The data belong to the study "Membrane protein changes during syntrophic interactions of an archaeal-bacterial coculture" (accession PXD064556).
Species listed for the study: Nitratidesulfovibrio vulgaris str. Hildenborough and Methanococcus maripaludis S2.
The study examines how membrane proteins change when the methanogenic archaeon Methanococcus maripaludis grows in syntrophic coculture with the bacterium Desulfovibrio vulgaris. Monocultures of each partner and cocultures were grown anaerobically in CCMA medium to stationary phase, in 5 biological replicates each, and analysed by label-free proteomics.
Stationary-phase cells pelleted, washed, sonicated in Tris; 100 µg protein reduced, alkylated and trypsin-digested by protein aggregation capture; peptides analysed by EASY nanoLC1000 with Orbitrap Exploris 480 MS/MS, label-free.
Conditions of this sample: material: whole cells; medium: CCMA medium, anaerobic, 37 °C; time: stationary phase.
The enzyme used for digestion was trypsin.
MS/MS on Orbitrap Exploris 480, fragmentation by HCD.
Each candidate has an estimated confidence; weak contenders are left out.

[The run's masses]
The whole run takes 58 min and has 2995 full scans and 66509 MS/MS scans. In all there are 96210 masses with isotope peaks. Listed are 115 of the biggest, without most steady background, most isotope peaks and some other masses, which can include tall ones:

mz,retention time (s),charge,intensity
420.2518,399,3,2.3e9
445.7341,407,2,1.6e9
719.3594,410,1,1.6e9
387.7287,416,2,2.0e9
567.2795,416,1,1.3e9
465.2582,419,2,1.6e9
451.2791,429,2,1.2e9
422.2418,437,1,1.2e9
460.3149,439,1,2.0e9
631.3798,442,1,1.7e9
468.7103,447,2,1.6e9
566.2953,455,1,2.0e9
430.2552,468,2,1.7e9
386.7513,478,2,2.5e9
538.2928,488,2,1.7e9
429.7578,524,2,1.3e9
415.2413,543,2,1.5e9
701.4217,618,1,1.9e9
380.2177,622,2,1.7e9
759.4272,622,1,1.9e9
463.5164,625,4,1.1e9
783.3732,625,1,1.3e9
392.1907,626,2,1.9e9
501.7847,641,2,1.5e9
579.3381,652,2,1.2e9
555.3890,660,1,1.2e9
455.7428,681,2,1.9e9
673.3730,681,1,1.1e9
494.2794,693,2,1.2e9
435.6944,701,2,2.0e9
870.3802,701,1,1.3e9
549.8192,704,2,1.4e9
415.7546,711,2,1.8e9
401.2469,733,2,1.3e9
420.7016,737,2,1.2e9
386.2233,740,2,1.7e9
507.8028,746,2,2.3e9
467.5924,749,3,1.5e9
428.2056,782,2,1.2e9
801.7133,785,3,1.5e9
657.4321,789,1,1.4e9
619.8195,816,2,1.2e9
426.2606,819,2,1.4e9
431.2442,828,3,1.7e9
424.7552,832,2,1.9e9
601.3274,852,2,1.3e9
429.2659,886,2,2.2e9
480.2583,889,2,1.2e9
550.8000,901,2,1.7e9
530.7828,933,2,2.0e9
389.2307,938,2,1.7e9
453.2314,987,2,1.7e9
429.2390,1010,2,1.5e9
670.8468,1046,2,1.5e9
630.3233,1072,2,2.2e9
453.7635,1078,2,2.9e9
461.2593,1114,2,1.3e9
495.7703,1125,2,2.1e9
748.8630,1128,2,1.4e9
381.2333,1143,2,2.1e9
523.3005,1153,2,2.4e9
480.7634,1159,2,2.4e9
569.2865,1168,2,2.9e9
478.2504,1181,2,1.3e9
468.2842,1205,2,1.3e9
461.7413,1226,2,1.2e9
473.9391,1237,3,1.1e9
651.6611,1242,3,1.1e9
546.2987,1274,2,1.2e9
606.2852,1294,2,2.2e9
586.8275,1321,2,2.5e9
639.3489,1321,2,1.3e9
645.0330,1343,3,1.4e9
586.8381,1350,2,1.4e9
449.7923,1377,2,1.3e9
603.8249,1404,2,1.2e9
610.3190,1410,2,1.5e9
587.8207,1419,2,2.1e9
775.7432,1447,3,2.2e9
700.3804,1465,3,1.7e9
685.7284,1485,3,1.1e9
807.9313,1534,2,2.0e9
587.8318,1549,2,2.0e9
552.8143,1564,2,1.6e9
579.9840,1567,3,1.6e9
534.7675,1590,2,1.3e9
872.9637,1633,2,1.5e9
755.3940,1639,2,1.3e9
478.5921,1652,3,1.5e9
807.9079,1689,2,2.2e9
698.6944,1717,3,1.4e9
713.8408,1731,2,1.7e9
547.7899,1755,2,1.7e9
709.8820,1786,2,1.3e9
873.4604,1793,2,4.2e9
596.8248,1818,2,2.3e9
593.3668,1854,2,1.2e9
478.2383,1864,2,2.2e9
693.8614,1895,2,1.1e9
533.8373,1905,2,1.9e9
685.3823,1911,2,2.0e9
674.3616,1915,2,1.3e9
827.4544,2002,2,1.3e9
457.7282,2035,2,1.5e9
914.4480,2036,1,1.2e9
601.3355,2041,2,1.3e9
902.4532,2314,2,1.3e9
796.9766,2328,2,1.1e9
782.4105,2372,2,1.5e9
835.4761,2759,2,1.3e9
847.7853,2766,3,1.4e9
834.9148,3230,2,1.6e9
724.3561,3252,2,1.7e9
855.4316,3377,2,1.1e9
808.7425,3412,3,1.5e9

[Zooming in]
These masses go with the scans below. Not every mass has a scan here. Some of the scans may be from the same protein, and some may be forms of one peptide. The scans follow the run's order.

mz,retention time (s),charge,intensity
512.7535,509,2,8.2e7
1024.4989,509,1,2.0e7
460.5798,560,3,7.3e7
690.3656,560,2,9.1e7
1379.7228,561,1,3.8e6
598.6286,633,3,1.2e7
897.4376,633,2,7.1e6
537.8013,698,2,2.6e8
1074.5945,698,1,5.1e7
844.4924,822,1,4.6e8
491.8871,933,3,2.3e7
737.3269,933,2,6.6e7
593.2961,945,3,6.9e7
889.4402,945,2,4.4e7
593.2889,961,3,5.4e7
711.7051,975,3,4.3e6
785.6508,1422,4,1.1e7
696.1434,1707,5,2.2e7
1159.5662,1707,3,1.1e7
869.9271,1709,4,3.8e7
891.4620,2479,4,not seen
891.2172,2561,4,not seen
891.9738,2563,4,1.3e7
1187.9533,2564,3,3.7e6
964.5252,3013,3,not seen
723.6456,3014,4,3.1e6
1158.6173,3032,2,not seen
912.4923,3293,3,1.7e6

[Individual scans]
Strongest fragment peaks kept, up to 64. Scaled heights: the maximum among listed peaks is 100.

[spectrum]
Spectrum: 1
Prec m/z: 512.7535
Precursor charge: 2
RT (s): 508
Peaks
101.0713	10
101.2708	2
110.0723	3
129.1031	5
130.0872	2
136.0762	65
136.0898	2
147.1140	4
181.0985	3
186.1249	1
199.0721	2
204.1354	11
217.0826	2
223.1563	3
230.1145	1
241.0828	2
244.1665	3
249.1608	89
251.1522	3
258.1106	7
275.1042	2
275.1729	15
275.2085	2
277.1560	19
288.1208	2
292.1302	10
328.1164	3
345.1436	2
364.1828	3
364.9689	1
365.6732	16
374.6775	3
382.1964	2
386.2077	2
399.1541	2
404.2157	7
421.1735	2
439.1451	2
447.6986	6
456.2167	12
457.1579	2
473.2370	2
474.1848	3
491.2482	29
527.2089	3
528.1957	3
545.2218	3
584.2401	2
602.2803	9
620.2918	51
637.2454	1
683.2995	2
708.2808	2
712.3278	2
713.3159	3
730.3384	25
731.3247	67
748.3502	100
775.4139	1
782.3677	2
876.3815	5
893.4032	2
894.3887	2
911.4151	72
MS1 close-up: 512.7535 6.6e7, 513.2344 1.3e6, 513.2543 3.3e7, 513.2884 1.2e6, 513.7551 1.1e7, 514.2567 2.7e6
Suggested sequence: IYQESEAGK
Assignment confidence: 99%
Source protein: Lipoprotein, putative (DVU_1537, Q72BU7, Nitratidesulfovibrio vulgaris)
Peak assignments:
147.1140  y1
204.1354  y2
275.1729  y3
404.2157  y4
491.2482  y5
620.2918  y6
748.3502  y7
374.6775  y7 2+
911.4151  y8
277.1560  b2
129.1031  y1-H2O
130.0872  y1-NH3
186.1249  y2-H2O
386.2077  y4-H2O
473.2370  y5-H2O
602.2803  y6-H2O
730.3384  y7-H2O
731.3247  y7-NH3
365.6732  y7-H2O 2+
893.4032  y8-H2O
894.3887  y8-NH3
447.6986  y8-NH3 2+
249.1608  a2
199.0721  int. ES-H2O
217.0826  int. ES
230.1145  int. QE-CO
258.1106  int. QE
288.1208  int. SEA
292.1302  int. YQ
345.1436  int. QES
421.1735  int. YQE
474.1848  int. QESE
101.0713  imm. Q
136.0762  imm. Y

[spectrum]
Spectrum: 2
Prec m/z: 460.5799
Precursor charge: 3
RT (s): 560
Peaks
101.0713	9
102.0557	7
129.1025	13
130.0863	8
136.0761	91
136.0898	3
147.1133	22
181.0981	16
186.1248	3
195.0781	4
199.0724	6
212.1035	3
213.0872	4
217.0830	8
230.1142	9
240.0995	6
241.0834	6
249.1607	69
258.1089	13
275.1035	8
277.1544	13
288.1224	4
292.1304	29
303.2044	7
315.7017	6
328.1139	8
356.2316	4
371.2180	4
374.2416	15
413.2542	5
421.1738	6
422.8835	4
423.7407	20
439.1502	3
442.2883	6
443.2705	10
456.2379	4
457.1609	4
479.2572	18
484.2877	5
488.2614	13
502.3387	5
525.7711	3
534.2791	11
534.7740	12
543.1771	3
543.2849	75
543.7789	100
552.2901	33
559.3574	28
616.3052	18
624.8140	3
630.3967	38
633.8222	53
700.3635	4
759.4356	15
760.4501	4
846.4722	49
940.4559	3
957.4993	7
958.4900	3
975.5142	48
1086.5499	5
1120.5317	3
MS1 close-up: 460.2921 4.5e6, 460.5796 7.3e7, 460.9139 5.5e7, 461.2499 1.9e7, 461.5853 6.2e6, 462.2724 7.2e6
Compared with scan 1, this peptide measures about 355.23 Da heavier. Recurring here: that scan's b2 and y1. Shifted by that mass: that scan's y2 to 559.3574 (y6 here), y3 to 630.3967 (y7 here), y4 to 759.4356 (y8 here), y5 to 846.4722 (y9 here), y6 to 975.5142 (y10 here).
Suggested sequence: IYQESEAGKAGVK
Assignment confidence: 99%
Source protein: Lipoprotein, putative (DVU_1537, Q72BU7, Nitratidesulfovibrio vulgaris)
Peak assignments:
147.1133  y1
303.2044  y3
374.2416  y4
502.3387  y5
559.3574  y6
630.3967  y7
315.7017  y7 2+
759.4356  y8
846.4722  y9
423.7407  y9 2+
975.5142  y10
488.2614  y10 2+
552.2901  y11 2+
633.8222  y12 2+
422.8835  y12 3+
277.1544  b2
129.1025  y1-H2O
130.0863  y1-NH3
356.2316  y4-H2O
371.2180  y8-H2O 2+
957.4993  y10-H2O
958.4900  y10-NH3
479.2572  y10-H2O 2+
1086.5499  y11-NH3
543.2849  y11-H2O 2+
543.7789  y11-NH3 2+
624.8140  y12-H2O 2+
249.1607  a2
186.1248  int. GK
199.0724  int. ES-H2O
217.0830  int. ES
230.1142  int. QE-CO
240.0995  int. QE-H2O
258.1089  int. QE
288.1224  int. SEA
292.1304  int. YQ
421.1738  int. YQE
101.0713  imm. Q
102.0557  imm. E
136.0761  imm. Y

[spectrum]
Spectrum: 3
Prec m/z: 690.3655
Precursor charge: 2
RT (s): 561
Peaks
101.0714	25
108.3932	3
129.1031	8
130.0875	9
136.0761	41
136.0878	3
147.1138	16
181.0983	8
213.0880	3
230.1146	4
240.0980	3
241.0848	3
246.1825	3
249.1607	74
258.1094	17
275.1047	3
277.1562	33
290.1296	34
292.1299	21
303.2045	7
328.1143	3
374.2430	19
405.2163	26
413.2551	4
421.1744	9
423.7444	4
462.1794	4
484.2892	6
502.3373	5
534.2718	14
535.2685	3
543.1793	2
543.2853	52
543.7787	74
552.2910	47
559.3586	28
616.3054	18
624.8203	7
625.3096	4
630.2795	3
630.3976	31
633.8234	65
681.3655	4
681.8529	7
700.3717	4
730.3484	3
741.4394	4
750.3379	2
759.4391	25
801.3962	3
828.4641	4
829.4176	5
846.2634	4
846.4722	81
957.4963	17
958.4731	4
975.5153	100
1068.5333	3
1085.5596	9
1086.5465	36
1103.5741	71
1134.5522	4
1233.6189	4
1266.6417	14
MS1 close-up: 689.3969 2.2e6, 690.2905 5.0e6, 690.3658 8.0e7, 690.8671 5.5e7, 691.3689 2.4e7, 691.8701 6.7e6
The same neutral mass as scan 2, at another charge and at about the same time. Recurring here: scan 2's y6, y7, y8, y9, y9 2+, y10, y11 2+ and y12 2+.
Suggested sequence: IYQESEAGKAGVK
Assignment confidence: 99%
Source protein: Lipoprotein, putative (DVU_1537, Q72BU7, Nitratidesulfovibrio vulgaris)
Peak assignments:
147.1138  y1
246.1825  y2
303.2045  y3
374.2430  y4
502.3373  y5
559.3586  y6
630.3976  y7
759.4391  y8
846.4722  y9
423.7444  y9 2+
975.5153  y10
1103.5741  y11
552.2910  y11 2+
1266.6417  y12
633.8234  y12 2+
277.1562  b2
405.2163  b3
750.3379  b6
1134.5522  b11
1233.6189  b12
129.1031  y1-H2O
130.0875  y1-NH3
828.4641  y9-H2O
1085.5596  y11-H2O
1086.5465  y11-NH3
543.2853  y11-H2O 2+
543.7787  y11-NH3 2+
624.8203  y12-H2O 2+
625.3096  y12-NH3 2+
249.1607  a2
681.3655  prec-H2O 2+
681.8529  prec-NH3 2+
230.1146  int. QE-CO
240.0980  int. QE-H2O
258.1094  int. QE
292.1299  int. YQ
421.1744  int. YQE
101.0714  imm. Q
136.0761  imm. Y

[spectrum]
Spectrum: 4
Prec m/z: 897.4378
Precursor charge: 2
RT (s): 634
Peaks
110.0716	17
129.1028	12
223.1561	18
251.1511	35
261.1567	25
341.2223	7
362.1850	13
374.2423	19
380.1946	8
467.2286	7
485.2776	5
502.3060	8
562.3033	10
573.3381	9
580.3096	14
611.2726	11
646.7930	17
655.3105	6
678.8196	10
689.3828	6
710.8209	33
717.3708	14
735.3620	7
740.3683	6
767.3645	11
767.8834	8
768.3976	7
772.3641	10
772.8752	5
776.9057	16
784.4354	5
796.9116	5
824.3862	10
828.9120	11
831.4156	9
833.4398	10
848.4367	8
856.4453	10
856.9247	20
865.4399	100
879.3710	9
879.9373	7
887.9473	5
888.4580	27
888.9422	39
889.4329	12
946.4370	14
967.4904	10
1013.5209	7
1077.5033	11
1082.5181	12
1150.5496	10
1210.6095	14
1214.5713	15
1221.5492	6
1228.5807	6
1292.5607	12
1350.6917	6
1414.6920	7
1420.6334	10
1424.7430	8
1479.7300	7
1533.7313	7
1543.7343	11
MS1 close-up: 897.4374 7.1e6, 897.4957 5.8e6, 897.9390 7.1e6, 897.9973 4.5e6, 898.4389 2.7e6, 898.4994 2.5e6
Suggested sequence: HLESLHNDM(ox)QAQLNK
Assignment confidence: 99%
Source protein: Lipoprotein, putative (DVU_1537, Q72BU7, Nitratidesulfovibrio vulgaris)
Peak assignments:
261.1567  y2
374.2423  y3
502.3060  y4
573.3381  y5
848.4367  y7
1077.5033  y9
1214.5713  y10
1414.6920  y12
1543.7343  y13
772.3641  y13 2+
828.9120  y14 2+
251.1511  b2
380.1946  b3
467.2286  b4
580.3096  b5
717.3708  b6
831.4156  b7
946.4370  b8
1221.5492  b10
611.2726  b10 2+
1292.5607  b11
646.7930  b11 2+
1420.6334  b12
710.8209  b12 2+
1533.7313  b13
767.3645  b13 2+
824.3862  b14 2+
129.1028  y1-H2O
485.2776  y4-NH3
784.4354  y7-CH4SO
1350.6917  y12-CH4SO
1479.7300  y13-CH4SO
740.3683  y13-CH4SO 2+
796.9116  y14-CH4SO 2+
362.1850  b3-H2O
562.3033  b5-H2O
1228.5807  b11-CH4SO
223.1561  a2
865.4399  prec-CH4SO 2+
110.0716  imm. H
Likely co-fragmented peptide: KIQTLKDKEEVYGSR, 2+, precursor 897.50. Ions: y8 967.4904, y9 1082.5181, y10 1210.6095, y12 1424.7430

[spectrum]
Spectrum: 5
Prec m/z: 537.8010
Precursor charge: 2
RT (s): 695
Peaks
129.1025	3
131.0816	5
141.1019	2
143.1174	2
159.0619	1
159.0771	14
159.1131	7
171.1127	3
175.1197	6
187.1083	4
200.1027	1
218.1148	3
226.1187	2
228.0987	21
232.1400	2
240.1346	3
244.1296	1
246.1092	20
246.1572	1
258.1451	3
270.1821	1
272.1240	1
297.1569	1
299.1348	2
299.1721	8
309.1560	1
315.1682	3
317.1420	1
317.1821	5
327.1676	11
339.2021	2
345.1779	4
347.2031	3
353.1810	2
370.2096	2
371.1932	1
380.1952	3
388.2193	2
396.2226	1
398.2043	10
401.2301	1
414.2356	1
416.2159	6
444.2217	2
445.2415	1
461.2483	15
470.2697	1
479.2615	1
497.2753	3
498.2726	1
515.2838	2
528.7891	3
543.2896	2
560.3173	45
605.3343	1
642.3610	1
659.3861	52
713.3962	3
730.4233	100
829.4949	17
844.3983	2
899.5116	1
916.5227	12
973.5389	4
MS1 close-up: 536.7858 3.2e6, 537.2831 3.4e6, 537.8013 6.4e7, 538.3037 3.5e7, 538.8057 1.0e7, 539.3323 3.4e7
Suggested sequence: TGSVAVVNTAR
Assignment confidence: 99%
Source protein: Lipoprotein, putative (DVU_1537, Q72BU7, Nitratidesulfovibrio vulgaris)
Peak assignments:
175.1197  y1
246.1572  y2
347.2031  y3
461.2483  y4
560.3173  y5
659.3861  y6
730.4233  y7
829.4949  y8
916.5227  y9
973.5389  y10
159.0771  b2
246.1092  b3
345.1779  b4
416.2159  b5
515.2838  b6
444.2217  y4-NH3
543.2896  y5-NH3
642.3610  y6-NH3
713.3962  y7-NH3
228.0987  b3-H2O
327.1676  b4-H2O
398.2043  b5-H2O
497.2753  b6-H2O
131.0816  a2
218.1148  a3
317.1821  a4
388.2193  a5
143.1174  int. VA-CO
159.1131  int. SV-CO
171.1127  int. VA
187.1083  int. SV
226.1187  int. GSV-H2O
240.1346  int. SVA-H2O
244.1296  int. GSV
258.1451  int. SVA
270.1821  int. VAV
297.1569  int. VNT-H2O
315.1682  int. VNT
414.2356  int. VVNT

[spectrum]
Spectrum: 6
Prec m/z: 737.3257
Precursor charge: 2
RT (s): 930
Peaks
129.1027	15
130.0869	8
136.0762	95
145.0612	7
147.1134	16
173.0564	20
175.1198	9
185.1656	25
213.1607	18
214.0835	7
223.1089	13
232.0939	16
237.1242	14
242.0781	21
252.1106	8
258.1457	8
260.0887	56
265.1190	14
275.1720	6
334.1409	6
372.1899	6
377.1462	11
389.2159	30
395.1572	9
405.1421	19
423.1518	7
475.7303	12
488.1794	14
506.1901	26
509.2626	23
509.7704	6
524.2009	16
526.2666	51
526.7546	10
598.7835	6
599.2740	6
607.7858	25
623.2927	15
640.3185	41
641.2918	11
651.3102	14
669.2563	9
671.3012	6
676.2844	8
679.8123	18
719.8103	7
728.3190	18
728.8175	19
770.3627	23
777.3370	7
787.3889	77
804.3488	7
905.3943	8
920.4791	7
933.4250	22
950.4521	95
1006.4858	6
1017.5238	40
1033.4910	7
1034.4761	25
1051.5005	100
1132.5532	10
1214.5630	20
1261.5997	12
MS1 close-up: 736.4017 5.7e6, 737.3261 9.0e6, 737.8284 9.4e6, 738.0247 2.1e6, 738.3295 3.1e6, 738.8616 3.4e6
Suggested sequence: DGSYTYFNHNQK
Assignment confidence: 99%
Source protein: HD domain protein (DVU_2903, Q727F2, Nitratidesulfovibrio vulgaris)
Peak assignments:
147.1134  y1
275.1720  y2
389.2159  y3
640.3185  y5
787.3889  y6
950.4521  y7
475.7303  y7 2+
1051.5005  y8
1214.5630  y9
607.7858  y9 2+
679.8123  y11 2+
173.0564  b2
260.0887  b3
423.1518  b4
524.2009  b5
129.1027  y1-H2O
130.0869  y1-NH3
258.1457  y2-NH3
372.1899  y3-NH3
623.2927  y5-NH3
770.3627  y6-NH3
933.4250  y7-NH3
1033.4910  y8-H2O
1034.4761  y8-NH3
598.7835  y9-H2O 2+
599.2740  y9-NH3 2+
671.3012  y11-NH3 2+
242.0781  b3-H2O
405.1421  b4-H2O
506.1901  b5-H2O
669.2563  b6-H2O
145.0612  a2
232.0939  a3
395.1572  a4
728.3190  prec-H2O 2+
728.8175  prec-NH3 2+
237.1242  int. YT-CO
252.1106  int. NH
265.1190  int. YT
136.0762  imm. Y

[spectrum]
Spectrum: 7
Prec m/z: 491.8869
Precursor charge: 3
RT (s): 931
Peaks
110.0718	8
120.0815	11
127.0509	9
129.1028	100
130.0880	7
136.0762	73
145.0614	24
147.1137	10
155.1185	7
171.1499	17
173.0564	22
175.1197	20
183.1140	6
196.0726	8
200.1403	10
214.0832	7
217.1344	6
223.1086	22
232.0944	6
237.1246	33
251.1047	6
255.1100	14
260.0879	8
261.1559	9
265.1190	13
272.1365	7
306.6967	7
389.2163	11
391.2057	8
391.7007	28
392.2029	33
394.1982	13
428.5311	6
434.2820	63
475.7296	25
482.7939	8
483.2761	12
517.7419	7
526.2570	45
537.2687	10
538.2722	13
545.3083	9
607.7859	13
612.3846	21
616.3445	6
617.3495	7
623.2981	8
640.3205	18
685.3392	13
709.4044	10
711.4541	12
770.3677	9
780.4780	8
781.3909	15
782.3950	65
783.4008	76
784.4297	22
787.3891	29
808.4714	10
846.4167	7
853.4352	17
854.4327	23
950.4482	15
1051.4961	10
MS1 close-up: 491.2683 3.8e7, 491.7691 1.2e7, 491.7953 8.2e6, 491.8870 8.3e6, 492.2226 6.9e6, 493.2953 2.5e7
The same neutral mass as scan 6, in a different charge state and at about the same time. Recurring here: that scan's y1, y3, y5, y6, y7, y7 2+, y8 and y9 2+.
Suggested sequence: DGSYTYFNHNQK
Assignment confidence: 99%
Source protein: HD domain protein (DVU_2903, Q727F2, Nitratidesulfovibrio vulgaris)
Peak assignments:
147.1137  y1
389.2163  y3
640.3205  y5
787.3891  y6
394.1982  y6 2+
950.4482  y7
475.7296  y7 2+
1051.4961  y8
526.2570  y8 2+
607.7859  y9 2+
173.0564  b2
260.0879  b3
129.1028  y1-H2O
130.0880  y1-NH3
623.2981  y5-NH3
770.3677  y6-NH3
517.7419  y8-NH3 2+
145.0614  a2
232.0944  a3
110.0718  imm. H
120.0815  imm. F
136.0762  imm. Y

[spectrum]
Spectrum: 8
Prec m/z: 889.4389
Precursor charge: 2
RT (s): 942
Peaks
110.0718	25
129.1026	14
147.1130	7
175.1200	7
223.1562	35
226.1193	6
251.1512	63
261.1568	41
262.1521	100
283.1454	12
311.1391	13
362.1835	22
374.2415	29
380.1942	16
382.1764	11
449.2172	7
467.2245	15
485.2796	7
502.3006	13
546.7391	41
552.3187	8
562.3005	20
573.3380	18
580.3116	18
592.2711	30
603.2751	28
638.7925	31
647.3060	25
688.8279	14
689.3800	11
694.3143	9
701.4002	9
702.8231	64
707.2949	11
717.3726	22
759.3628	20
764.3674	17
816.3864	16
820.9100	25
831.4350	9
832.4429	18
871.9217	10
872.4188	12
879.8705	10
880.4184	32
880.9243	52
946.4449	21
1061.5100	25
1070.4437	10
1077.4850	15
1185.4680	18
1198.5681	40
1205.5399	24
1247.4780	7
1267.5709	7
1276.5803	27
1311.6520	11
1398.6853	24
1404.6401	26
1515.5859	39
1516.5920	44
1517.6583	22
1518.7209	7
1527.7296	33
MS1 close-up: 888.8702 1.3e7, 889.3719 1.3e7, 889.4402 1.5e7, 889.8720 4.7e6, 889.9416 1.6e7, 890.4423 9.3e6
Relative to scan 4, the neutral mass is about 16.00 Da lighter. Recurring here: scan 4's b4, b5, b6, b8, y2, y3, y4 and y5. Moved by the same mass, divided by the ion's charge: that scan's b10 to 1205.5399, b10 2+ to 603.2751, b11 to 1276.5803, b11 2+ to 638.7925, b12 to 1404.6401.
Suggested sequence: HLESLHNDMQAQLNK
Assignment confidence: 99%
Source protein: Lipoprotein, putative (DVU_1537, Q72BU7, Nitratidesulfovibrio vulgaris)
Peak assignments:
147.1130  y1
261.1568  y2
374.2415  y3
502.3006  y4
573.3380  y5
701.4002  y6
832.4429  y7
1061.5100  y9
1198.5681  y10
1311.6520  y11
1398.6853  y12
1527.7296  y13
764.3674  y13 2+
820.9100  y14 2+
251.1512  b2
380.1942  b3
467.2245  b4
580.3116  b5
717.3726  b6
946.4449  b8
1077.4850  b9
1205.5399  b10
603.2751  b10 2+
1276.5803  b11
638.7925  b11 2+
1404.6401  b12
702.8231  b12 2+
759.3628  b13 2+
816.3864  b14 2+
129.1026  y1-H2O
362.1835  b3-H2O
449.2172  b4-H2O
562.3005  b5-H2O
694.3143  b12-NH3 2+
223.1562  a2
552.3187  a5
689.3800  a6
880.9243  prec-NH3 2+
110.0718  imm. H
Likely co-fragmented peptide: YFAMGDNRDDSQDSR, 2+, precursor 888.87. Ions: y1 175.1200, y2 262.1521, b2 311.1391, b3 382.1764, y5 592.2711, y6 707.2949, b9 1070.4437, b10 1185.4680, b13 1515.5859

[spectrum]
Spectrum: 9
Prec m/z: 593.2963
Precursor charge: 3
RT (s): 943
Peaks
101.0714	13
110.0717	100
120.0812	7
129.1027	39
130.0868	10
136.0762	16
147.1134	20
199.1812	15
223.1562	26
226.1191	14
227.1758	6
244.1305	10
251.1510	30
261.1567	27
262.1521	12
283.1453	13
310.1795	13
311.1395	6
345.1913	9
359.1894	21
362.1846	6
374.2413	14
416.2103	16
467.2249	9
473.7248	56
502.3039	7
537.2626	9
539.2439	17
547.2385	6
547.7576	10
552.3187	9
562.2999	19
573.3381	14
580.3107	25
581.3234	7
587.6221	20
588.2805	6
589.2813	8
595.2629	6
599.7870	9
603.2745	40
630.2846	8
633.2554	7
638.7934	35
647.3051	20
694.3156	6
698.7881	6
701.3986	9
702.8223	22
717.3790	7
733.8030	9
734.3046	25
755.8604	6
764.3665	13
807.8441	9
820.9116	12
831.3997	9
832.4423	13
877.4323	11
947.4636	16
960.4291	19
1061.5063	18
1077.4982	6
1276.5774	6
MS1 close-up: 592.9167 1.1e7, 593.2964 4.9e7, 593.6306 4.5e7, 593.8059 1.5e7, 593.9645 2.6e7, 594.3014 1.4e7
Same neutral mass as scan 8, at another charge and at about the same time. Shared peaks include that scan's y3, y4, y5, y6, y7, y9, y13 2+ and y14 2+.
Suggested sequence: HLESLHNDMQAQLNK
Assignment confidence: 99%
Source protein: Lipoprotein, putative (DVU_1537, Q72BU7, Nitratidesulfovibrio vulgaris)
Peak assignments:
147.1134  y1
261.1567  y2
374.2413  y3
502.3039  y4
573.3381  y5
701.3986  y6
832.4423  y7
947.4636  y8
1061.5063  y9
599.7870  y10 2+
764.3665  y13 2+
820.9116  y14 2+
251.1510  b2
467.2249  b4
580.3107  b5
359.1894  b6 2+
416.2103  b7 2+
473.7248  b8 2+
539.2439  b9 2+
603.2745  b10 2+
1276.5774  b11
638.7934  b11 2+
702.8223  b12 2+
129.1027  y1-H2O
130.0868  y1-NH3
244.1305  y2-NH3
755.8604  y13-NH3 2+
362.1846  b3-H2O
562.2999  b5-H2O
630.2846  b11-NH3 2+
694.3156  b12-NH3 2+
223.1562  a2
552.3187  a5
587.6221  prec-NH3 3+
101.0714  imm. Q
110.0717  imm. H

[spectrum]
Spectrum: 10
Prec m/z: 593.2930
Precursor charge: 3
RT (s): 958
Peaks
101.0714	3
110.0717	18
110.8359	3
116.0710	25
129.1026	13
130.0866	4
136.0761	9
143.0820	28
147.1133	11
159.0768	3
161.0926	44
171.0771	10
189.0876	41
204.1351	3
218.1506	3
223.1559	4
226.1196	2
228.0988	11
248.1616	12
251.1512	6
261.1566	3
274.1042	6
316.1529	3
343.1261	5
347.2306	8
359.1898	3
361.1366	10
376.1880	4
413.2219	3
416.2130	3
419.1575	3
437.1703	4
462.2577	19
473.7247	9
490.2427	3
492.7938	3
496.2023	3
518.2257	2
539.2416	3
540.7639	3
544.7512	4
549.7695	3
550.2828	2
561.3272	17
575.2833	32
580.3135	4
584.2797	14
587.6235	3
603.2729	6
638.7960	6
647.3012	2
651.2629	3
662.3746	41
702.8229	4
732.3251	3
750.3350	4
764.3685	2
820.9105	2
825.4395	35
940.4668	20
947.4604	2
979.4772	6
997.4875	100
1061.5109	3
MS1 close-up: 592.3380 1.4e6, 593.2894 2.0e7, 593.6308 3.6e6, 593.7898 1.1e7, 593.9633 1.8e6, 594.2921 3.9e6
The same neutral mass as scan 8, in a different charge state and at about the same time. The peaks in common include that scan's b10 2+, b11 2+, b12 2+, y1, y2, y9, y13 2+ and y14 2+.
Suggested sequence: HLESLHNDMQAQLNK
Assignment confidence: 90%
Source protein: Lipoprotein, putative (DVU_1537, Q72BU7, Nitratidesulfovibrio vulgaris)
Peak assignments:
147.1133  y1
261.1566  y2
947.4604  y8
1061.5109  y9
764.3685  y13 2+
820.9105  y14 2+
251.1512  b2
580.3135  b5
359.1898  b6 2+
416.2130  b7 2+
473.7247  b8 2+
539.2416  b9 2+
603.2729  b10 2+
638.7960  b11 2+
702.8229  b12 2+
129.1026  y1-H2O
130.0866  y1-NH3
223.1559  a2
587.6235  prec-NH3 3+
101.0714  imm. Q
110.0717  imm. H

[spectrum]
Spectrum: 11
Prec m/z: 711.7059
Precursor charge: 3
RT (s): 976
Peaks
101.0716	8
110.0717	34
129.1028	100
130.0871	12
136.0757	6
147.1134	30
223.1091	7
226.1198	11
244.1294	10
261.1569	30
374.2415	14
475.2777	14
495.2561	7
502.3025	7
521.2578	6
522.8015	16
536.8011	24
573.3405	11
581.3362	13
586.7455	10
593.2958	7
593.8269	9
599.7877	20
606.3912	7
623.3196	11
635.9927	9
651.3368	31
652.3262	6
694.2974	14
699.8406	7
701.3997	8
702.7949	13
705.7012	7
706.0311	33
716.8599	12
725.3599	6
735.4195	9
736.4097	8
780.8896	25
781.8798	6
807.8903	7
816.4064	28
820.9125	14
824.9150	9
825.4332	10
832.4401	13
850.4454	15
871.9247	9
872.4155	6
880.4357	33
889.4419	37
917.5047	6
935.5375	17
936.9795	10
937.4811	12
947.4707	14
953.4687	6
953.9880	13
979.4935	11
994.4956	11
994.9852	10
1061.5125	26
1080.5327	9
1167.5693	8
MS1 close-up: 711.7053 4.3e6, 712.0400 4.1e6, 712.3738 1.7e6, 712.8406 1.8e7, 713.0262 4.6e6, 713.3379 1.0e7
Against scan 9, this peptide measures about 355.23 Da heavier. Recurring here: scan 9's y4, y5, y6, y7, y8, y9, y10 2+ and y14 2+. Shifted by that mass, divided by the ion's charge: that scan's b5 to 935.5375 (b9 here), b6 2+ to 536.8011 (b10 2+ here), b7 2+ to 593.8269 (b11 2+ here), b8 2+ to 651.3368 (b12 2+ here), b9 2+ to 716.8599 (b13 2+ here).
Suggested sequence: AGVKHLESLHNDMQAQLNK
Assignment confidence: 99%
Source protein: Lipoprotein, putative (DVU_1537, Q72BU7, Nitratidesulfovibrio vulgaris)
Peak assignments:
147.1134  y1
261.1569  y2
374.2415  y3
502.3025  y4
573.3405  y5
701.3997  y6
832.4401  y7
947.4707  y8
1061.5125  y9
599.7877  y10 2+
699.8406  y12 2+
820.9125  y14 2+
889.4419  y15 2+
635.9927  y16 3+
735.4195  b7
935.5375  b9
536.8011  b10 2+
593.8269  b11 2+
651.3368  b12 2+
716.8599  b13 2+
780.8896  b14 2+
816.4064  b15 2+
880.4357  b16 2+
936.9795  b17 2+
129.1028  y1-H2O
130.0871  y1-NH3
244.1294  y2-NH3
475.2777  b5-H2O
807.8903  b15-NH3 2+
871.9247  b16-NH3 2+
101.0716  a2
705.7012  prec-H2O 3+
706.0311  prec-NH3 3+
110.0717  imm. H
937.4811  b17 2+ isotope

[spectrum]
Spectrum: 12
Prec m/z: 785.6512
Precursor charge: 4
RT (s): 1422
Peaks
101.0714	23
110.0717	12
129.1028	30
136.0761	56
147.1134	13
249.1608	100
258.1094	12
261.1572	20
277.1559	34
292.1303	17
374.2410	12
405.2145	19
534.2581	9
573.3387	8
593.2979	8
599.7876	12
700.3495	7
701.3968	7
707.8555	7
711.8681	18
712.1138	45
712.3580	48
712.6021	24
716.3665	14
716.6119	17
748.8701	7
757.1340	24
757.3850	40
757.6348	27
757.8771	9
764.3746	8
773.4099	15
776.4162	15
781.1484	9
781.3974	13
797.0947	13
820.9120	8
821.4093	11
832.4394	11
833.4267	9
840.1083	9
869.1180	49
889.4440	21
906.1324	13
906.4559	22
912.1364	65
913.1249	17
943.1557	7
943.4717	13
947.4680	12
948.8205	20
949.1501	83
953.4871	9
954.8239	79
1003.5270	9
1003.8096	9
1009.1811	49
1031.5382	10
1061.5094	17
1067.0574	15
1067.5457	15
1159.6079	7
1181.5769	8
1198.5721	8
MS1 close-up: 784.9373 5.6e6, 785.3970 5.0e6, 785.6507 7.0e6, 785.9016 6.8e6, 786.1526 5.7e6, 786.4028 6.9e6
Suggested sequence: IYQESEAGKAGVKHLESLHNDMQAQLNK at M+1
Assignment confidence: 99%
Source protein: Lipoprotein, putative (DVU_1537, Q72BU7, Nitratidesulfovibrio vulgaris)
Peak assignments:
147.1134  y1
261.1572  y2
374.2410  y3
573.3387  y5
701.3968  y6
832.4394  y7
947.4680  y8
1061.5094  y9
1198.5721  y10
599.7876  y10 2+
764.3746  y13 2+
820.9120  y14 2+
889.4440  y15 2+
593.2979  y15 3+
953.4871  y16 2+
1031.5382  y18 2+
1067.0574  y19 2+
1159.6079  y21 2+
773.4099  y21 3+
797.0947  y22 3+
840.1083  y23 3+
869.1180  y24 3+
912.1364  y25 3+
954.8239  y26 3+
716.3665  y26 4+
1009.1811  y27 3+
757.1340  y27 4+
277.1559  b2
405.2145  b3
534.2581  b4
129.1028  y1-H2O
249.1608  a2
781.1484  prec-NH3 4+
258.1094  int. QE
292.1303  int. YQ
101.0714  imm. Q
110.0717  imm. H
136.0761  imm. Y
716.6119  y26 4+ isotope
757.3850  y27 4+ isotope
757.6348  y27 4+ 2nd isotope
781.3974  prec-NH3 4+ isotope
821.4093  y14 2+ isotope

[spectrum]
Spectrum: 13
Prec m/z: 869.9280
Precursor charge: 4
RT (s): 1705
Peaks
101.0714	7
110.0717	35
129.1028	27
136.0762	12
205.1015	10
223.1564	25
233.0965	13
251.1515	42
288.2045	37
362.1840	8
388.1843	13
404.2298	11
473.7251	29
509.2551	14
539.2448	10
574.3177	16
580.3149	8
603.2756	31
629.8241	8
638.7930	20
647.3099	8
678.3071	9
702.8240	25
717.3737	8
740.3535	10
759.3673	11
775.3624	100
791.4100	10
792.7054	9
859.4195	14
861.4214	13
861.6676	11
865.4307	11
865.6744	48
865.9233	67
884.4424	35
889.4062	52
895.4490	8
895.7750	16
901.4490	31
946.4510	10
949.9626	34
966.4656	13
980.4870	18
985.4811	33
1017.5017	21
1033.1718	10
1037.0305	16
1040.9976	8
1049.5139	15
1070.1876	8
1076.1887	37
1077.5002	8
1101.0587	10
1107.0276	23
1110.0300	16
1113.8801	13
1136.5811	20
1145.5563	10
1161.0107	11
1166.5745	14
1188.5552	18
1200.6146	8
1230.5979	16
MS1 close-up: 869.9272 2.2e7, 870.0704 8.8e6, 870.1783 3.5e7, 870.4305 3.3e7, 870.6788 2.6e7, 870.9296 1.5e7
Against scan 9, this peptide measures about 1698.82 Da heavier. The peaks in common include that scan's b2, b5, b8 2+, b9 2+, b10 2+, b11 2+ and b12 2+.
Suggested sequence: HLESLHNDMQAQLNKMQAELQKNPGEETSR
Assignment confidence: 99%
Source protein: Lipoprotein, putative (DVU_1537, Q72BU7, Nitratidesulfovibrio vulgaris)
Peak assignments:
678.3071  y6
775.3624  y7
388.1843  y7 2+
889.4062  y8
1017.5017  y9
509.2551  y9 2+
1145.5563  y10
629.8241  y11 2+
859.4195  y15 2+
980.4870  y17 2+
1037.0305  y18 2+
1101.0587  y19 2+
1136.5811  y20 2+
1200.6146  y21 2+
966.4656  y25 3+
1033.1718  y27 3+
1076.1887  y28 3+
1113.8801  y29 3+
251.1515  b2
580.3149  b5
717.3737  b6
946.4510  b8
473.7251  b8 2+
539.2448  b9 2+
603.2756  b10 2+
638.7930  b11 2+
702.8240  b12 2+
759.3673  b13 2+
1110.0300  b19 2+
740.3535  b19 3+
1166.5745  b20 2+
1230.5979  b21 2+
901.4490  b23 3+
362.1840  b3-H2O
223.1564  a2
865.4307  prec-H2O 4+
865.6744  prec-NH3 4+
101.0714  imm. Q
110.0717  imm. H
865.9233  prec-NH3 4+ isotope

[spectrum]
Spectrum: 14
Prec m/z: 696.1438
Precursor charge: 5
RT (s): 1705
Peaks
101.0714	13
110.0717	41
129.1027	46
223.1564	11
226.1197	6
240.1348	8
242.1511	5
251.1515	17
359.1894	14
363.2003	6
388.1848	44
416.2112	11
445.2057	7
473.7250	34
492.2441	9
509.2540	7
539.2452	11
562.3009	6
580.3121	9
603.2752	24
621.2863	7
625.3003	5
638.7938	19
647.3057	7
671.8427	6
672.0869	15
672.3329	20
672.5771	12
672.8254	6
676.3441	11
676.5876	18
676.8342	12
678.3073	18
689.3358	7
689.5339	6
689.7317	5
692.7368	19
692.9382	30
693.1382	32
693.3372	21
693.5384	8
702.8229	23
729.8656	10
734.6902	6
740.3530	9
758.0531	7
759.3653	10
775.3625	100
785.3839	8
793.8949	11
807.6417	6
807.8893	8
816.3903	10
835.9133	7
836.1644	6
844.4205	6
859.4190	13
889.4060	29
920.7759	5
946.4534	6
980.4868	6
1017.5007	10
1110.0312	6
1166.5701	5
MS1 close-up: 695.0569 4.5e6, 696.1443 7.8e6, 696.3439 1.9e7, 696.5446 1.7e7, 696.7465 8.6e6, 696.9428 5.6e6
The same neutral mass as scan 13, in a different charge state and at about the same time. Recurring here: scan 13's y6, y7, y7 2+, y8, y9, y9 2+, y15 2+ and y17 2+.
Suggested sequence: HLESLHNDMQAQLNKMQAELQKNPGEETSR
Assignment confidence: 99%
Source protein: Lipoprotein, putative (DVU_1537, Q72BU7, Nitratidesulfovibrio vulgaris)
Peak assignments:
363.2003  y3
492.2441  y4
621.2863  y5
678.3073  y6
775.3625  y7
388.1848  y7 2+
889.4060  y8
445.2057  y8 2+
1017.5007  y9
509.2540  y9 2+
729.8656  y13 2+
793.8949  y14 2+
859.4190  y15 2+
980.4868  y17 2+
758.0531  y20 3+
844.4205  y22 3+
920.7759  y24 3+
251.1515  b2
580.3121  b5
359.1894  b6 2+
416.2112  b7 2+
473.7250  b8 2+
539.2452  b9 2+
603.2752  b10 2+
638.7938  b11 2+
702.8229  b12 2+
759.3653  b13 2+
816.3903  b14 2+
1110.0312  b19 2+
740.3530  b19 3+
1166.5701  b20 2+
785.3839  y14-NH3 2+
562.3009  b5-H2O
223.1564  a2
692.7368  prec-NH3 5+
242.1511  int. QL
101.0714  imm. Q
110.0717  imm. H
692.9382  prec-NH3 5+ isotope
693.1382  prec-NH3 5+ 2nd isotope
693.3372  prec-NH3 5+ 3rd isotope

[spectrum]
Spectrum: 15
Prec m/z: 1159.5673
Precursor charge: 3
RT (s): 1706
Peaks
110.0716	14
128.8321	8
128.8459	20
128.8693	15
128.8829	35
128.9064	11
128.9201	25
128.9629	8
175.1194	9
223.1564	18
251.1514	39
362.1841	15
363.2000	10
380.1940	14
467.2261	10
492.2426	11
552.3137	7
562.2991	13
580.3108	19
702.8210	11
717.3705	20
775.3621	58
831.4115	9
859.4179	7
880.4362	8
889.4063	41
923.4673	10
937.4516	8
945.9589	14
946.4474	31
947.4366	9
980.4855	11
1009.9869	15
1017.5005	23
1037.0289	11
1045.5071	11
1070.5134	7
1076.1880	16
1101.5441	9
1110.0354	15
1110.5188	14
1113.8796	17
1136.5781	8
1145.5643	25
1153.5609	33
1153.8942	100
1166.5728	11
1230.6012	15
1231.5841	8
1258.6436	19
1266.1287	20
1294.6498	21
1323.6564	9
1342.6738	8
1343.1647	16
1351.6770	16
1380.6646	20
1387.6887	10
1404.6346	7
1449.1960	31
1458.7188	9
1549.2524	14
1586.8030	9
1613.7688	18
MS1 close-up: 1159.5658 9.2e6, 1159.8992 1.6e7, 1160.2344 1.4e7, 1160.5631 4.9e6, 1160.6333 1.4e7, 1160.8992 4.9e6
Same neutral mass as scan 14, at another charge and at about the same time. Recurring here: that scan's b20 2+, y3, y4, y7, y8, y9, y15 2+ and y17 2+.
Suggested sequence: HLESLHNDMQAQLNKMQAELQKNPGEETSR
Assignment confidence: 99%
Source protein: Lipoprotein, putative (DVU_1537, Q72BU7, Nitratidesulfovibrio vulgaris)
Peak assignments:
175.1194  y1
363.2000  y3
492.2426  y4
775.3621  y7
889.4063  y8
1017.5005  y9
1145.5643  y10
1258.6436  y11
1387.6887  y12
1458.7188  y13
1586.8030  y14
859.4179  y15 2+
923.4673  y16 2+
980.4855  y17 2+
1037.0289  y18 2+
1136.5781  y20 2+
1266.1287  y22 2+
1323.6564  y23 2+
1380.6646  y24 2+
1449.1960  y25 2+
1549.2524  y27 2+
1613.7688  y28 2+
1076.1880  y28 3+
1113.8796  y29 3+
251.1514  b2
380.1940  b3
467.2261  b4
580.3108  b5
717.3705  b6
831.4115  b7
946.4474  b8
1404.6346  b12
702.8210  b12 2+
880.4362  b15 2+
945.9589  b16 2+
1009.9869  b17 2+
1045.5071  b18 2+
1110.0354  b19 2+
1166.5728  b20 2+
1230.6012  b21 2+
1294.6498  b22 2+
1351.6770  b23 2+
362.1841  b3-H2O
562.2991  b5-H2O
937.4516  b16-NH3 2+
1342.6738  b23-H2O 2+
1343.1647  b23-NH3 2+
223.1564  a2
552.3137  a5
1153.5609  prec-H2O 3+
1153.8942  prec-NH3 3+
110.0716  imm. H

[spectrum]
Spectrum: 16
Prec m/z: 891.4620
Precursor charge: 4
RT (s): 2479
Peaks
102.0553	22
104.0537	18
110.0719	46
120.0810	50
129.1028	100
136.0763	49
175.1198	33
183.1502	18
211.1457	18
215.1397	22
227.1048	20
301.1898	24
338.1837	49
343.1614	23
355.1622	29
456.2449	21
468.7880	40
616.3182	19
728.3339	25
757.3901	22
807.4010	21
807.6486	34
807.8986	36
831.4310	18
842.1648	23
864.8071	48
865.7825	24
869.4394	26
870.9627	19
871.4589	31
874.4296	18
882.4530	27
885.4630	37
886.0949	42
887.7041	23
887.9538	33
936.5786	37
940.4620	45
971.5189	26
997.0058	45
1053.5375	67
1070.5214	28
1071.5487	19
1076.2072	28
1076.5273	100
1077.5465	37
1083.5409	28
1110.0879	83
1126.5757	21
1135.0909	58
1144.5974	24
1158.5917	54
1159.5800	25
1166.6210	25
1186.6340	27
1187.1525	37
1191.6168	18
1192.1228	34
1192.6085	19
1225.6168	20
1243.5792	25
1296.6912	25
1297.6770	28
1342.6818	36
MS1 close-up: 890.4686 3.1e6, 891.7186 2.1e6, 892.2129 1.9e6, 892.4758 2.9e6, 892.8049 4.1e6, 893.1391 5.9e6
Suggested sequence: AATPEQMLEPLLN(deam)GNEIMQHTGLHPGPQVGLIR
Assignment confidence: 45%
Competing matches: AATPEQMLEPLLNGN(deam)EIMQHTGLHPGPQVGLIR (5%); AATPEQMLEPLLNGNEIMQ(deam)HTGLHPGPQVGLIR (5%)
The doubt is over which residue is modified.
Source protein: HD domain protein (DVU_2903, Q727F2, Nitratidesulfovibrio vulgaris), if the peptide is right
Peak assignments, taking the likeliest candidate:
175.1198  y1
936.5786  y9
468.7880  y9 2+
870.9627  y16 2+
1077.5465  y20 2+
1135.0909  y21 2+
1191.6168  y22 2+
1296.6912  y24 2+
864.8071  y24 3+
1126.5757  y21-NH3 2+
102.0553  imm. E
104.0537  imm. M
110.0719  imm. H
871.4589  y16 2+ isotope
1192.1228  y22 2+ isotope

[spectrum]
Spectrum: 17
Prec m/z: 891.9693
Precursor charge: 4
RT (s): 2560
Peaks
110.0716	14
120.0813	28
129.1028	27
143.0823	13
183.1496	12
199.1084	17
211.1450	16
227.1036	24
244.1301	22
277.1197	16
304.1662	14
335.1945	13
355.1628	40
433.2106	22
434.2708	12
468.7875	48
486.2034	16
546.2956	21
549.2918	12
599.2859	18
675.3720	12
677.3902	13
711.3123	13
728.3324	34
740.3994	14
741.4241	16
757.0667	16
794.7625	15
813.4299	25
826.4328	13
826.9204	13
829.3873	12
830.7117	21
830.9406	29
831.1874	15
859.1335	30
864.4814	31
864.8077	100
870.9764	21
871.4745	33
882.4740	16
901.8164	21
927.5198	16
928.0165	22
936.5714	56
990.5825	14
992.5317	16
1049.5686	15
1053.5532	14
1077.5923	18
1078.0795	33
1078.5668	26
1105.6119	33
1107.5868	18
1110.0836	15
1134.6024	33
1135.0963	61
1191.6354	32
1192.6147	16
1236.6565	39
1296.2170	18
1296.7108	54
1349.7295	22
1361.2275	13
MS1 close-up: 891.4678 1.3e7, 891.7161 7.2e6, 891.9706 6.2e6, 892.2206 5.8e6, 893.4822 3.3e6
Suggested sequence: AATPEQMLEPLLN(deam)GNEIMQHTGLHPGPQVGLIR at M+2
Assignment confidence: 60%
Competing matches: AATPEQMLEPLLNGN(deam)EIMQHTGLHPGPQVGLIR at M+2 (20%); AATPEQMLEPLLNGNEIMQ(deam)HTGLHPGPQVGLIR at M+2 (10%)
Source protein: HD domain protein (DVU_2903, Q727F2, Nitratidesulfovibrio vulgaris)
Peak assignments, taking the likeliest candidate:
936.5714  y9
468.7875  y9 2+
741.4241  y14 2+
870.9764  y16 2+
927.5198  y17 2+
1077.5923  y20 2+
1135.0963  y21 2+
757.0667  y21 3+
1191.6354  y22 2+
794.7625  y22 3+
1296.7108  y24 2+
864.8077  y24 3+
1361.2275  y25 2+
143.0823  b2
244.1301  b3
711.3123  b7-H2O
355.1628  int. PEQ
486.2034  int. PEQM
728.3324  int. PEQMLE
110.0716  imm. H
871.4745  y16 2+ isotope
928.0165  y17 2+ isotope

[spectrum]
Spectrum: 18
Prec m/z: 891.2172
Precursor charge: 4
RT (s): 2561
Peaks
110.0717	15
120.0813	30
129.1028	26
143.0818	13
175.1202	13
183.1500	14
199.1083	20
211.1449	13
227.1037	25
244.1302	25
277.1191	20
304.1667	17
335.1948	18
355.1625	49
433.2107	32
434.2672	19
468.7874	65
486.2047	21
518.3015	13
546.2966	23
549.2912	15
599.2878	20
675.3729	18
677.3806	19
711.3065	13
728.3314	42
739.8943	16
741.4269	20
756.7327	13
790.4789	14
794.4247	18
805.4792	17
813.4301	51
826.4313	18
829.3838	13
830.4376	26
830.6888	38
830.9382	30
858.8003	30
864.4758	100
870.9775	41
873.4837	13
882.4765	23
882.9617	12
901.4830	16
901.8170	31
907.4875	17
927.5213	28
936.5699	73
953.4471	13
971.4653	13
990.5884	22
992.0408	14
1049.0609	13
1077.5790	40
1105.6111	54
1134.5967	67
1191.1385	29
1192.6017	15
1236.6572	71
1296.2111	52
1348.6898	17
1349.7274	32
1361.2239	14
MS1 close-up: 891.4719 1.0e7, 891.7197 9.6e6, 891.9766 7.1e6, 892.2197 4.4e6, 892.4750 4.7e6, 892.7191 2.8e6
Suggested sequence: AATPEQMLEPLLNGNEIMQHTGLHPGPQVGLIR
Assignment confidence: 90%
Source protein: HD domain protein (DVU_2903, Q727F2, Nitratidesulfovibrio vulgaris)
Peak assignments:
175.1202  y1
936.5699  y9
468.7874  y9 2+
741.4269  y14 2+
870.9775  y16 2+
927.5213  y17 2+
992.0408  y18 2+
1049.0609  y19 2+
1077.5790  y20 2+
1134.5967  y21 2+
756.7327  y21 3+
1191.1385  y22 2+
794.4247  y22 3+
1296.2111  y24 2+
864.4758  y24 3+
907.4875  y25 3+
830.4376  y30 4+
143.0818  b2
244.1302  b3
971.4653  b9
953.4471  b9-H2O
183.1500  int. PL-CO
199.1083  int. TP
211.1449  int. PL
227.1037  int. PE
355.1625  int. PEQ
486.2047  int. PEQM
599.2878  int. PEQML
728.3314  int. PEQMLE
110.0717  imm. H
830.6888  y30 4+ isotope
830.9382  y30 4+ 2nd isotope

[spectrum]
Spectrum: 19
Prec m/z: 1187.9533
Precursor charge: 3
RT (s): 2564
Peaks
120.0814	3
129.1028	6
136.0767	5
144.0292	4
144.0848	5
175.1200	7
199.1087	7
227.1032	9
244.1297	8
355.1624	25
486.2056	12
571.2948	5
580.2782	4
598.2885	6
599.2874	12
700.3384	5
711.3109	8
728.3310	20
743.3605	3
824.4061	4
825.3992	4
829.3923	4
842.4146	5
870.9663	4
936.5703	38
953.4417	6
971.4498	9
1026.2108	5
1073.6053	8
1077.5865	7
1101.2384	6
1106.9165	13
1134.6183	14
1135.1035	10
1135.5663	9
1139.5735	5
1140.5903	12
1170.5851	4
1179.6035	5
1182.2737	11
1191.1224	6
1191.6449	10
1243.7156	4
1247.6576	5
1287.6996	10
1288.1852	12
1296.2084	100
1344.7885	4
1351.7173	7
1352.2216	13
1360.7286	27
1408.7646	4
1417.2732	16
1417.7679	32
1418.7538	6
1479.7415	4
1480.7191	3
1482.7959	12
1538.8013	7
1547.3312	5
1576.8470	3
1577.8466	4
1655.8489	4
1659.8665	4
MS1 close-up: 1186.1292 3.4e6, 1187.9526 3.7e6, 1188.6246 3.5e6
Same neutral mass as scan 18, at another charge and at about the same time. Recurring here: that scan's b3, b9, y1, y9, y16 2+, y20 2+, y22 2+ and y24 2+.
Suggested sequence: AATPEQMLEPLLNGNEIMQHTGLHPGPQVGLIR
Assignment confidence: 90%
Source protein: HD domain protein (DVU_2903, Q727F2, Nitratidesulfovibrio vulgaris)
Peak assignments:
175.1200  y1
936.5703  y9
1073.6053  y10
1243.7156  y12
1344.7885  y13
870.9663  y16 2+
1077.5865  y20 2+
1191.1224  y22 2+
1247.6576  y23 2+
1296.2084  y24 2+
1360.7286  y25 2+
1417.2732  y26 2+
1482.7959  y27 2+
1659.8665  y30 2+
1106.9165  y30 3+
1140.5903  y31 3+
244.1297  b3
598.2885  b6
842.4146  b8
971.4498  b9
1287.6996  y24-NH3 2+
1351.7173  y25-H2O 2+
1352.2216  y25-NH3 2+
1408.7646  y26-NH3 2+
580.2782  b6-H2O
711.3109  b7-H2O
824.4061  b8-H2O
825.3992  b8-NH3
953.4417  b9-H2O
1182.2737  prec-NH3 3+
199.1087  int. TP
227.1032  int. PE
355.1624  int. PEQ
486.2056  int. PEQM
599.2874  int. PEQML
728.3310  int. PEQMLE
1417.7679  y26 2+ isotope

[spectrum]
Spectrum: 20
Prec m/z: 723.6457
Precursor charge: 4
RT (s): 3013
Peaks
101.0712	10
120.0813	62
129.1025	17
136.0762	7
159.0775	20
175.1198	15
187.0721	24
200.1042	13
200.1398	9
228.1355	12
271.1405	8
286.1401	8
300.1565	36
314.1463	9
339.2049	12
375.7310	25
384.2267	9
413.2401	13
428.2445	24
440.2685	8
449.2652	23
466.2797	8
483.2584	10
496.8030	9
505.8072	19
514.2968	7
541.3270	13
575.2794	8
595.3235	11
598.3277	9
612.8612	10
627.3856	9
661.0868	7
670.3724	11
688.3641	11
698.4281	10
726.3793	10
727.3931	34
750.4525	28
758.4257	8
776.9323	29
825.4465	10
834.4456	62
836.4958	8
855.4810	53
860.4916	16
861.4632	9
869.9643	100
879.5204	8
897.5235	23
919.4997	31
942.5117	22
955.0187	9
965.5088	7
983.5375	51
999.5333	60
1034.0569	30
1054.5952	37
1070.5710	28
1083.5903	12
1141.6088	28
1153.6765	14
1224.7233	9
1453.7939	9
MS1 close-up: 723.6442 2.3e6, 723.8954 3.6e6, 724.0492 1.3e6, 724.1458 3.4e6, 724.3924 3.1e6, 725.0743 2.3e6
Suggested sequence: DALLNAQVTGAVADVNDAVAFIKEYKR
Assignment confidence: 99%
Source protein: HD domain protein (DVU_2903, Q727F2, Nitratidesulfovibrio vulgaris)
Peak assignments:
175.1198  y1
466.2797  y3
595.3235  y4
836.4958  y6
1054.5952  y8
1153.6765  y9
1224.7233  y10
612.8612  y10 2+
670.3724  y11 2+
1453.7939  y12
727.3931  y12 2+
776.9323  y13 2+
834.4456  y14 2+
869.9643  y15 2+
919.4997  y16 2+
955.0187  y17 2+
983.5375  y18 2+
1034.0569  y19 2+
1083.5903  y20 2+
187.0721  b2
300.1565  b3
413.2401  b4
598.3277  b6
726.3793  b7
825.4465  b8
861.4632  y15-NH3 2+
965.5088  b10-H2O
159.0775  a2
200.1042  int. AQ
200.1398  int. LN-CO
228.1355  int. LN
286.1401  int. VAD
314.1463  int. NAQ
101.0712  imm. Q
120.0813  imm. F
136.0762  imm. Y

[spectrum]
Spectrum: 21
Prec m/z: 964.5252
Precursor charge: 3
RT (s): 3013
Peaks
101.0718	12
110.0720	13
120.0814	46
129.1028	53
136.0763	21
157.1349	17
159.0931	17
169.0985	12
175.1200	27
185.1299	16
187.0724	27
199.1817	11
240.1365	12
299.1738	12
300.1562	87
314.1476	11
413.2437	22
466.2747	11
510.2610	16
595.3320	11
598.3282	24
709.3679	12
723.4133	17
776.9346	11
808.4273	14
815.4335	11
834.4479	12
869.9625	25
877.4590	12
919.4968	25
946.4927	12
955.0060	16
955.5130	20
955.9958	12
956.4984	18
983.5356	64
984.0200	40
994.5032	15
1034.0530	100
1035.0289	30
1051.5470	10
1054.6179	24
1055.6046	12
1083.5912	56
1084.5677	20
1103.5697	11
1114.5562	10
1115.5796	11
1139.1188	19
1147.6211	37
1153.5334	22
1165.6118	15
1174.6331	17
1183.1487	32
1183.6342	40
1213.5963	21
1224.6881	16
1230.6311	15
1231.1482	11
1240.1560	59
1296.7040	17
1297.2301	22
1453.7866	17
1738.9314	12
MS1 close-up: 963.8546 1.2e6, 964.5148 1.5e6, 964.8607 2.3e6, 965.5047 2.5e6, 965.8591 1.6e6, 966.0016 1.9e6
The same neutral mass as scan 20, at another charge and at about the same time. The peaks in common include that scan's y13 2+, y14 2+, y15 2+, y16 2+, y17 2+, y18 2+, y19 2+ and y20 2+.
Suggested sequence: DALLNAQVTGAVADVNDAVAFIKEYKR
Assignment confidence: 99%
Source protein: HD domain protein (DVU_2903, Q727F2, Nitratidesulfovibrio vulgaris)
Peak assignments:
175.1200  y1
466.2747  y3
595.3320  y4
723.4133  y5
1054.6179  y8
1453.7866  y12
776.9346  y13 2+
834.4479  y14 2+
1738.9314  y15
869.9625  y15 2+
919.4968  y16 2+
955.0060  y17 2+
983.5356  y18 2+
1034.0530  y19 2+
1083.5912  y20 2+
1147.6211  y21 2+
1183.1487  y22 2+
1240.1560  y23 2+
1296.7040  y24 2+
187.0724  b2
300.1562  b3
413.2437  b4
598.3282  b6
1224.6881  b13
946.4927  y17-NH3 2+
1139.1188  y21-NH3 2+
1174.6331  y22-NH3 2+
1231.1482  y23-H2O 2+
510.2610  b5-NH3
709.3679  b7-NH3
808.4273  b8-NH3
157.1349  int. AL-CO
185.1299  int. AL
299.1738  int. LNA
314.1476  int. NAQ
101.0718  imm. Q
120.0814  imm. F
136.0763  imm. Y
955.5130  y17 2+ isotope

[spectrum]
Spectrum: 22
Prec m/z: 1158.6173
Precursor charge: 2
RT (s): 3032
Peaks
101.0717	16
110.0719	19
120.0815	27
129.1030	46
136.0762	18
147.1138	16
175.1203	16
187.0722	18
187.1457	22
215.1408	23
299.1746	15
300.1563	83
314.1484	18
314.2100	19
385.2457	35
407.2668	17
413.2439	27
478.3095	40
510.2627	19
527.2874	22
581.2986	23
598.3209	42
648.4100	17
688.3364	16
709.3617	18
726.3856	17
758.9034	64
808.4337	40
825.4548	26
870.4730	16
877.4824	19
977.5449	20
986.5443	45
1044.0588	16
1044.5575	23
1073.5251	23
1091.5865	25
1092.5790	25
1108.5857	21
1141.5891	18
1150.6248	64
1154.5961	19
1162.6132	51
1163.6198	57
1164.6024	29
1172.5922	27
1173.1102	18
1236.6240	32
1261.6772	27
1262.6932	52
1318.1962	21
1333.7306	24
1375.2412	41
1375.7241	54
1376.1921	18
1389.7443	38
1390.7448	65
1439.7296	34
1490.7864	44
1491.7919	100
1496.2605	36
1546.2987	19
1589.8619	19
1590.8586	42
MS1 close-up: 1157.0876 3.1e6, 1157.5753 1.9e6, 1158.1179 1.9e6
Suggested sequence: DALLNAQVTGAVADVNDAVAFIK at M+1
Assignment confidence: 98%
Source protein: HD domain protein (DVU_2903, Q727F2, Nitratidesulfovibrio vulgaris)
Peak assignments:
147.1138  y1
407.2668  y3
478.3095  y4
648.4100  y6
877.4824  y8
1091.5865  y10
1162.6132  y11
1261.6772  y12
1389.7443  y14
1490.7864  y15
1589.8619  y16
187.0722  b2
300.1563  b3
413.2439  b4
527.2874  b5
598.3209  b6
726.3856  b7
825.4548  b8
129.1030  y1-H2O
510.2627  b5-NH3
581.2986  b6-NH3
709.3617  b7-NH3
808.4337  b8-NH3
385.2457  a4
299.1746  int. LNA
314.1484  int. NAQ
101.0717  imm. Q
120.0815  imm. F
1163.6198  y11 isotope
1390.7448  y14 isotope
1491.7919  y15 isotope
1590.8586  y16 isotope

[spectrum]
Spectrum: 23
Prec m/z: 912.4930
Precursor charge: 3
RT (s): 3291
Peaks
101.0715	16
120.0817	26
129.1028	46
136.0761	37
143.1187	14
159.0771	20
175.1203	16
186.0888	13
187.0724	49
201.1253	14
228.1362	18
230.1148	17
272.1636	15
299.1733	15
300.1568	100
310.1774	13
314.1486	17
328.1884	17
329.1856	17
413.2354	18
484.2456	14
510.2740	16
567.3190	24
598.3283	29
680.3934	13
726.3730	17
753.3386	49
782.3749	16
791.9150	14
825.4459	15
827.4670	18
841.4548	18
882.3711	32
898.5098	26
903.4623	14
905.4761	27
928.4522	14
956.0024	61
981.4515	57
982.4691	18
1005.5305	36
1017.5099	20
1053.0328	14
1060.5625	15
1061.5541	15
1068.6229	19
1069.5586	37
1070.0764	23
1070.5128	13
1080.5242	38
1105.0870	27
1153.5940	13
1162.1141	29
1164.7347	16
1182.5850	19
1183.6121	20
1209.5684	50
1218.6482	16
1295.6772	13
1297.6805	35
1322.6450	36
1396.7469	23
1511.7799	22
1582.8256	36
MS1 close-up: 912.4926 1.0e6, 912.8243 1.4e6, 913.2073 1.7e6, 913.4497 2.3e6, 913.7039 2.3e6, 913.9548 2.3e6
Against scan 20, this peptide measures about 156.10 Da lighter. The peaks in common include scan 20's b2, b3, b4, b6, b7 and b8. Moved by the same mass: that scan's y3 to 310.1774 (y2 here), y6 to 680.3934 (y5 here), y8 to 898.5098 (y7 here), y10 to 1068.6229 (y9 here), y12 to 1297.6805 (y11 here).
Suggested sequence: DALLNAQVTGAVADVNDAVAFIKEYK
Assignment confidence: 90%
Source protein: HD domain protein (DVU_2903, Q727F2, Nitratidesulfovibrio vulgaris)
Peak assignments:
310.1774  y2
567.3190  y4
680.3934  y5
827.4670  y6
898.5098  y7
1068.6229  y9
1297.6805  y11
1396.7469  y12
1511.7799  y13
1582.8256  y14
791.9150  y14 2+
841.4548  y15 2+
905.4761  y17 2+
956.0024  y18 2+
1005.5305  y19 2+
1069.5586  y20 2+
1105.0870  y21 2+
1162.1141  y22 2+
1218.6482  y23 2+
187.0724  b2
300.1568  b3
413.2354  b4
598.3283  b6
726.3730  b7
825.4459  b8
129.1028  y1-H2O
1060.5625  y20-H2O 2+
1153.5940  y22-NH3 2+
1322.6450  b14-NH3
159.0771  a2
272.1636  a3
186.0888  int. NA
201.1253  int. VT
228.1362  int. LN
230.1148  int. TGA
299.1733  int. LNA
314.1486  int. NAQ
329.1856  int. QVT
101.0715  imm. Q
120.0817  imm. F
136.0761  imm. Y
Likely co-fragmented peptide: GLETTLEVVEGMQFDR, 2+, precursor 912.46. Ions: y1 175.1203, y6 753.3386, y8 981.4515, y9 1080.5242, y10 1209.5684

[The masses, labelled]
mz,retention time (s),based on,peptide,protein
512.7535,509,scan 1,IYQESEAGK,"Lipoprotein, putative (Q72BU7)"
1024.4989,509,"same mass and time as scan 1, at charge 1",IYQESEAGK,"Lipoprotein, putative (Q72BU7)"
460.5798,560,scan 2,IYQESEAGKAGVK,"Lipoprotein, putative (Q72BU7)"
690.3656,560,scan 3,IYQESEAGKAGVK,"Lipoprotein, putative (Q72BU7)"
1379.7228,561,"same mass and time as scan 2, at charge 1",IYQESEAGKAGVK,"Lipoprotein, putative (Q72BU7)"
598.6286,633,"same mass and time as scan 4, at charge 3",HLESLHNDM(ox)QAQLNK,"Lipoprotein, putative (Q72BU7)"
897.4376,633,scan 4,HLESLHNDM(ox)QAQLNK,"Lipoprotein, putative (Q72BU7)"
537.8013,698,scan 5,TGSVAVVNTAR,"Lipoprotein, putative (Q72BU7)"
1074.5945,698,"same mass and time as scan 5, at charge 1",TGSVAVVNTAR,"Lipoprotein, putative (Q72BU7)"
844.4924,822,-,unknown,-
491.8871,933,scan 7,DGSYTYFNHNQK,HD domain protein (Q727F2)
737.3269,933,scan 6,DGSYTYFNHNQK,HD domain protein (Q727F2)
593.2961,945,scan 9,HLESLHNDMQAQLNK,"Lipoprotein, putative (Q72BU7)"
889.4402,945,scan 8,HLESLHNDMQAQLNK,"Lipoprotein, putative (Q72BU7)"
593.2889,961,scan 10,HLESLHNDMQAQLNK,"Lipoprotein, putative (Q72BU7)"
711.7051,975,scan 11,AGVKHLESLHNDMQAQLNK,"Lipoprotein, putative (Q72BU7)"
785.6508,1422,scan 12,IYQESEAGKAGVKHLESLHNDMQAQLNK at M+1,"Lipoprotein, putative (Q72BU7)"
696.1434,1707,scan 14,HLESLHNDMQAQLNKMQAELQKNPGEETSR,"Lipoprotein, putative (Q72BU7)"
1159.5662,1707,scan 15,HLESLHNDMQAQLNKMQAELQKNPGEETSR,"Lipoprotein, putative (Q72BU7)"
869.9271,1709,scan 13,HLESLHNDMQAQLNKMQAELQKNPGEETSR,"Lipoprotein, putative (Q72BU7)"
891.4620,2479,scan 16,AATPEQMLEPLLN(deam)GNEIMQHTGLHPGPQVGLIR (only a guess),"HD domain protein (Q727F2), if the peptide is right"
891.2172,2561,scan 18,AATPEQMLEPLLNGNEIMQHTGLHPGPQVGLIR,HD domain protein (Q727F2)
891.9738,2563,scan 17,AATPEQMLEPLLN(deam)GNEIMQHTGLHPGPQVGLIR at M+2 (uncertain),HD domain protein (Q727F2)
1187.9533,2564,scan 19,AATPEQMLEPLLNGNEIMQHTGLHPGPQVGLIR,HD domain protein (Q727F2)
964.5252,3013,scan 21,DALLNAQVTGAVADVNDAVAFIKEYKR,HD domain protein (Q727F2)
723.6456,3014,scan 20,DALLNAQVTGAVADVNDAVAFIKEYKR,HD domain protein (Q727F2)
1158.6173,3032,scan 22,DALLNAQVTGAVADVNDAVAFIK at M+1,HD domain protein (Q727F2)
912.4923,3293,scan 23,DALLNAQVTGAVADVNDAVAFIKEYK,HD domain protein (Q727F2)

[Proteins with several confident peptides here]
- Scans 1, 2, 3, 4, 5, 8, 9, 10, 11, 12, 13, 14 and 15: 7 peptides of Lipoprotein, putative (DVU_1537, Q72BU7, Nitratidesulfovibrio vulgaris). These scans cover residues 26-79 of its 188 residues.
- Scans 6, 7, 17, 18, 19, 20, 21, 22 and 23: 5 peptides of HD domain protein (DVU_2903, Q727F2, Nitratidesulfovibrio vulgaris). These scans cover residues 363-374 and 379-438 of its 442 residues. Scan 16 may belong here too.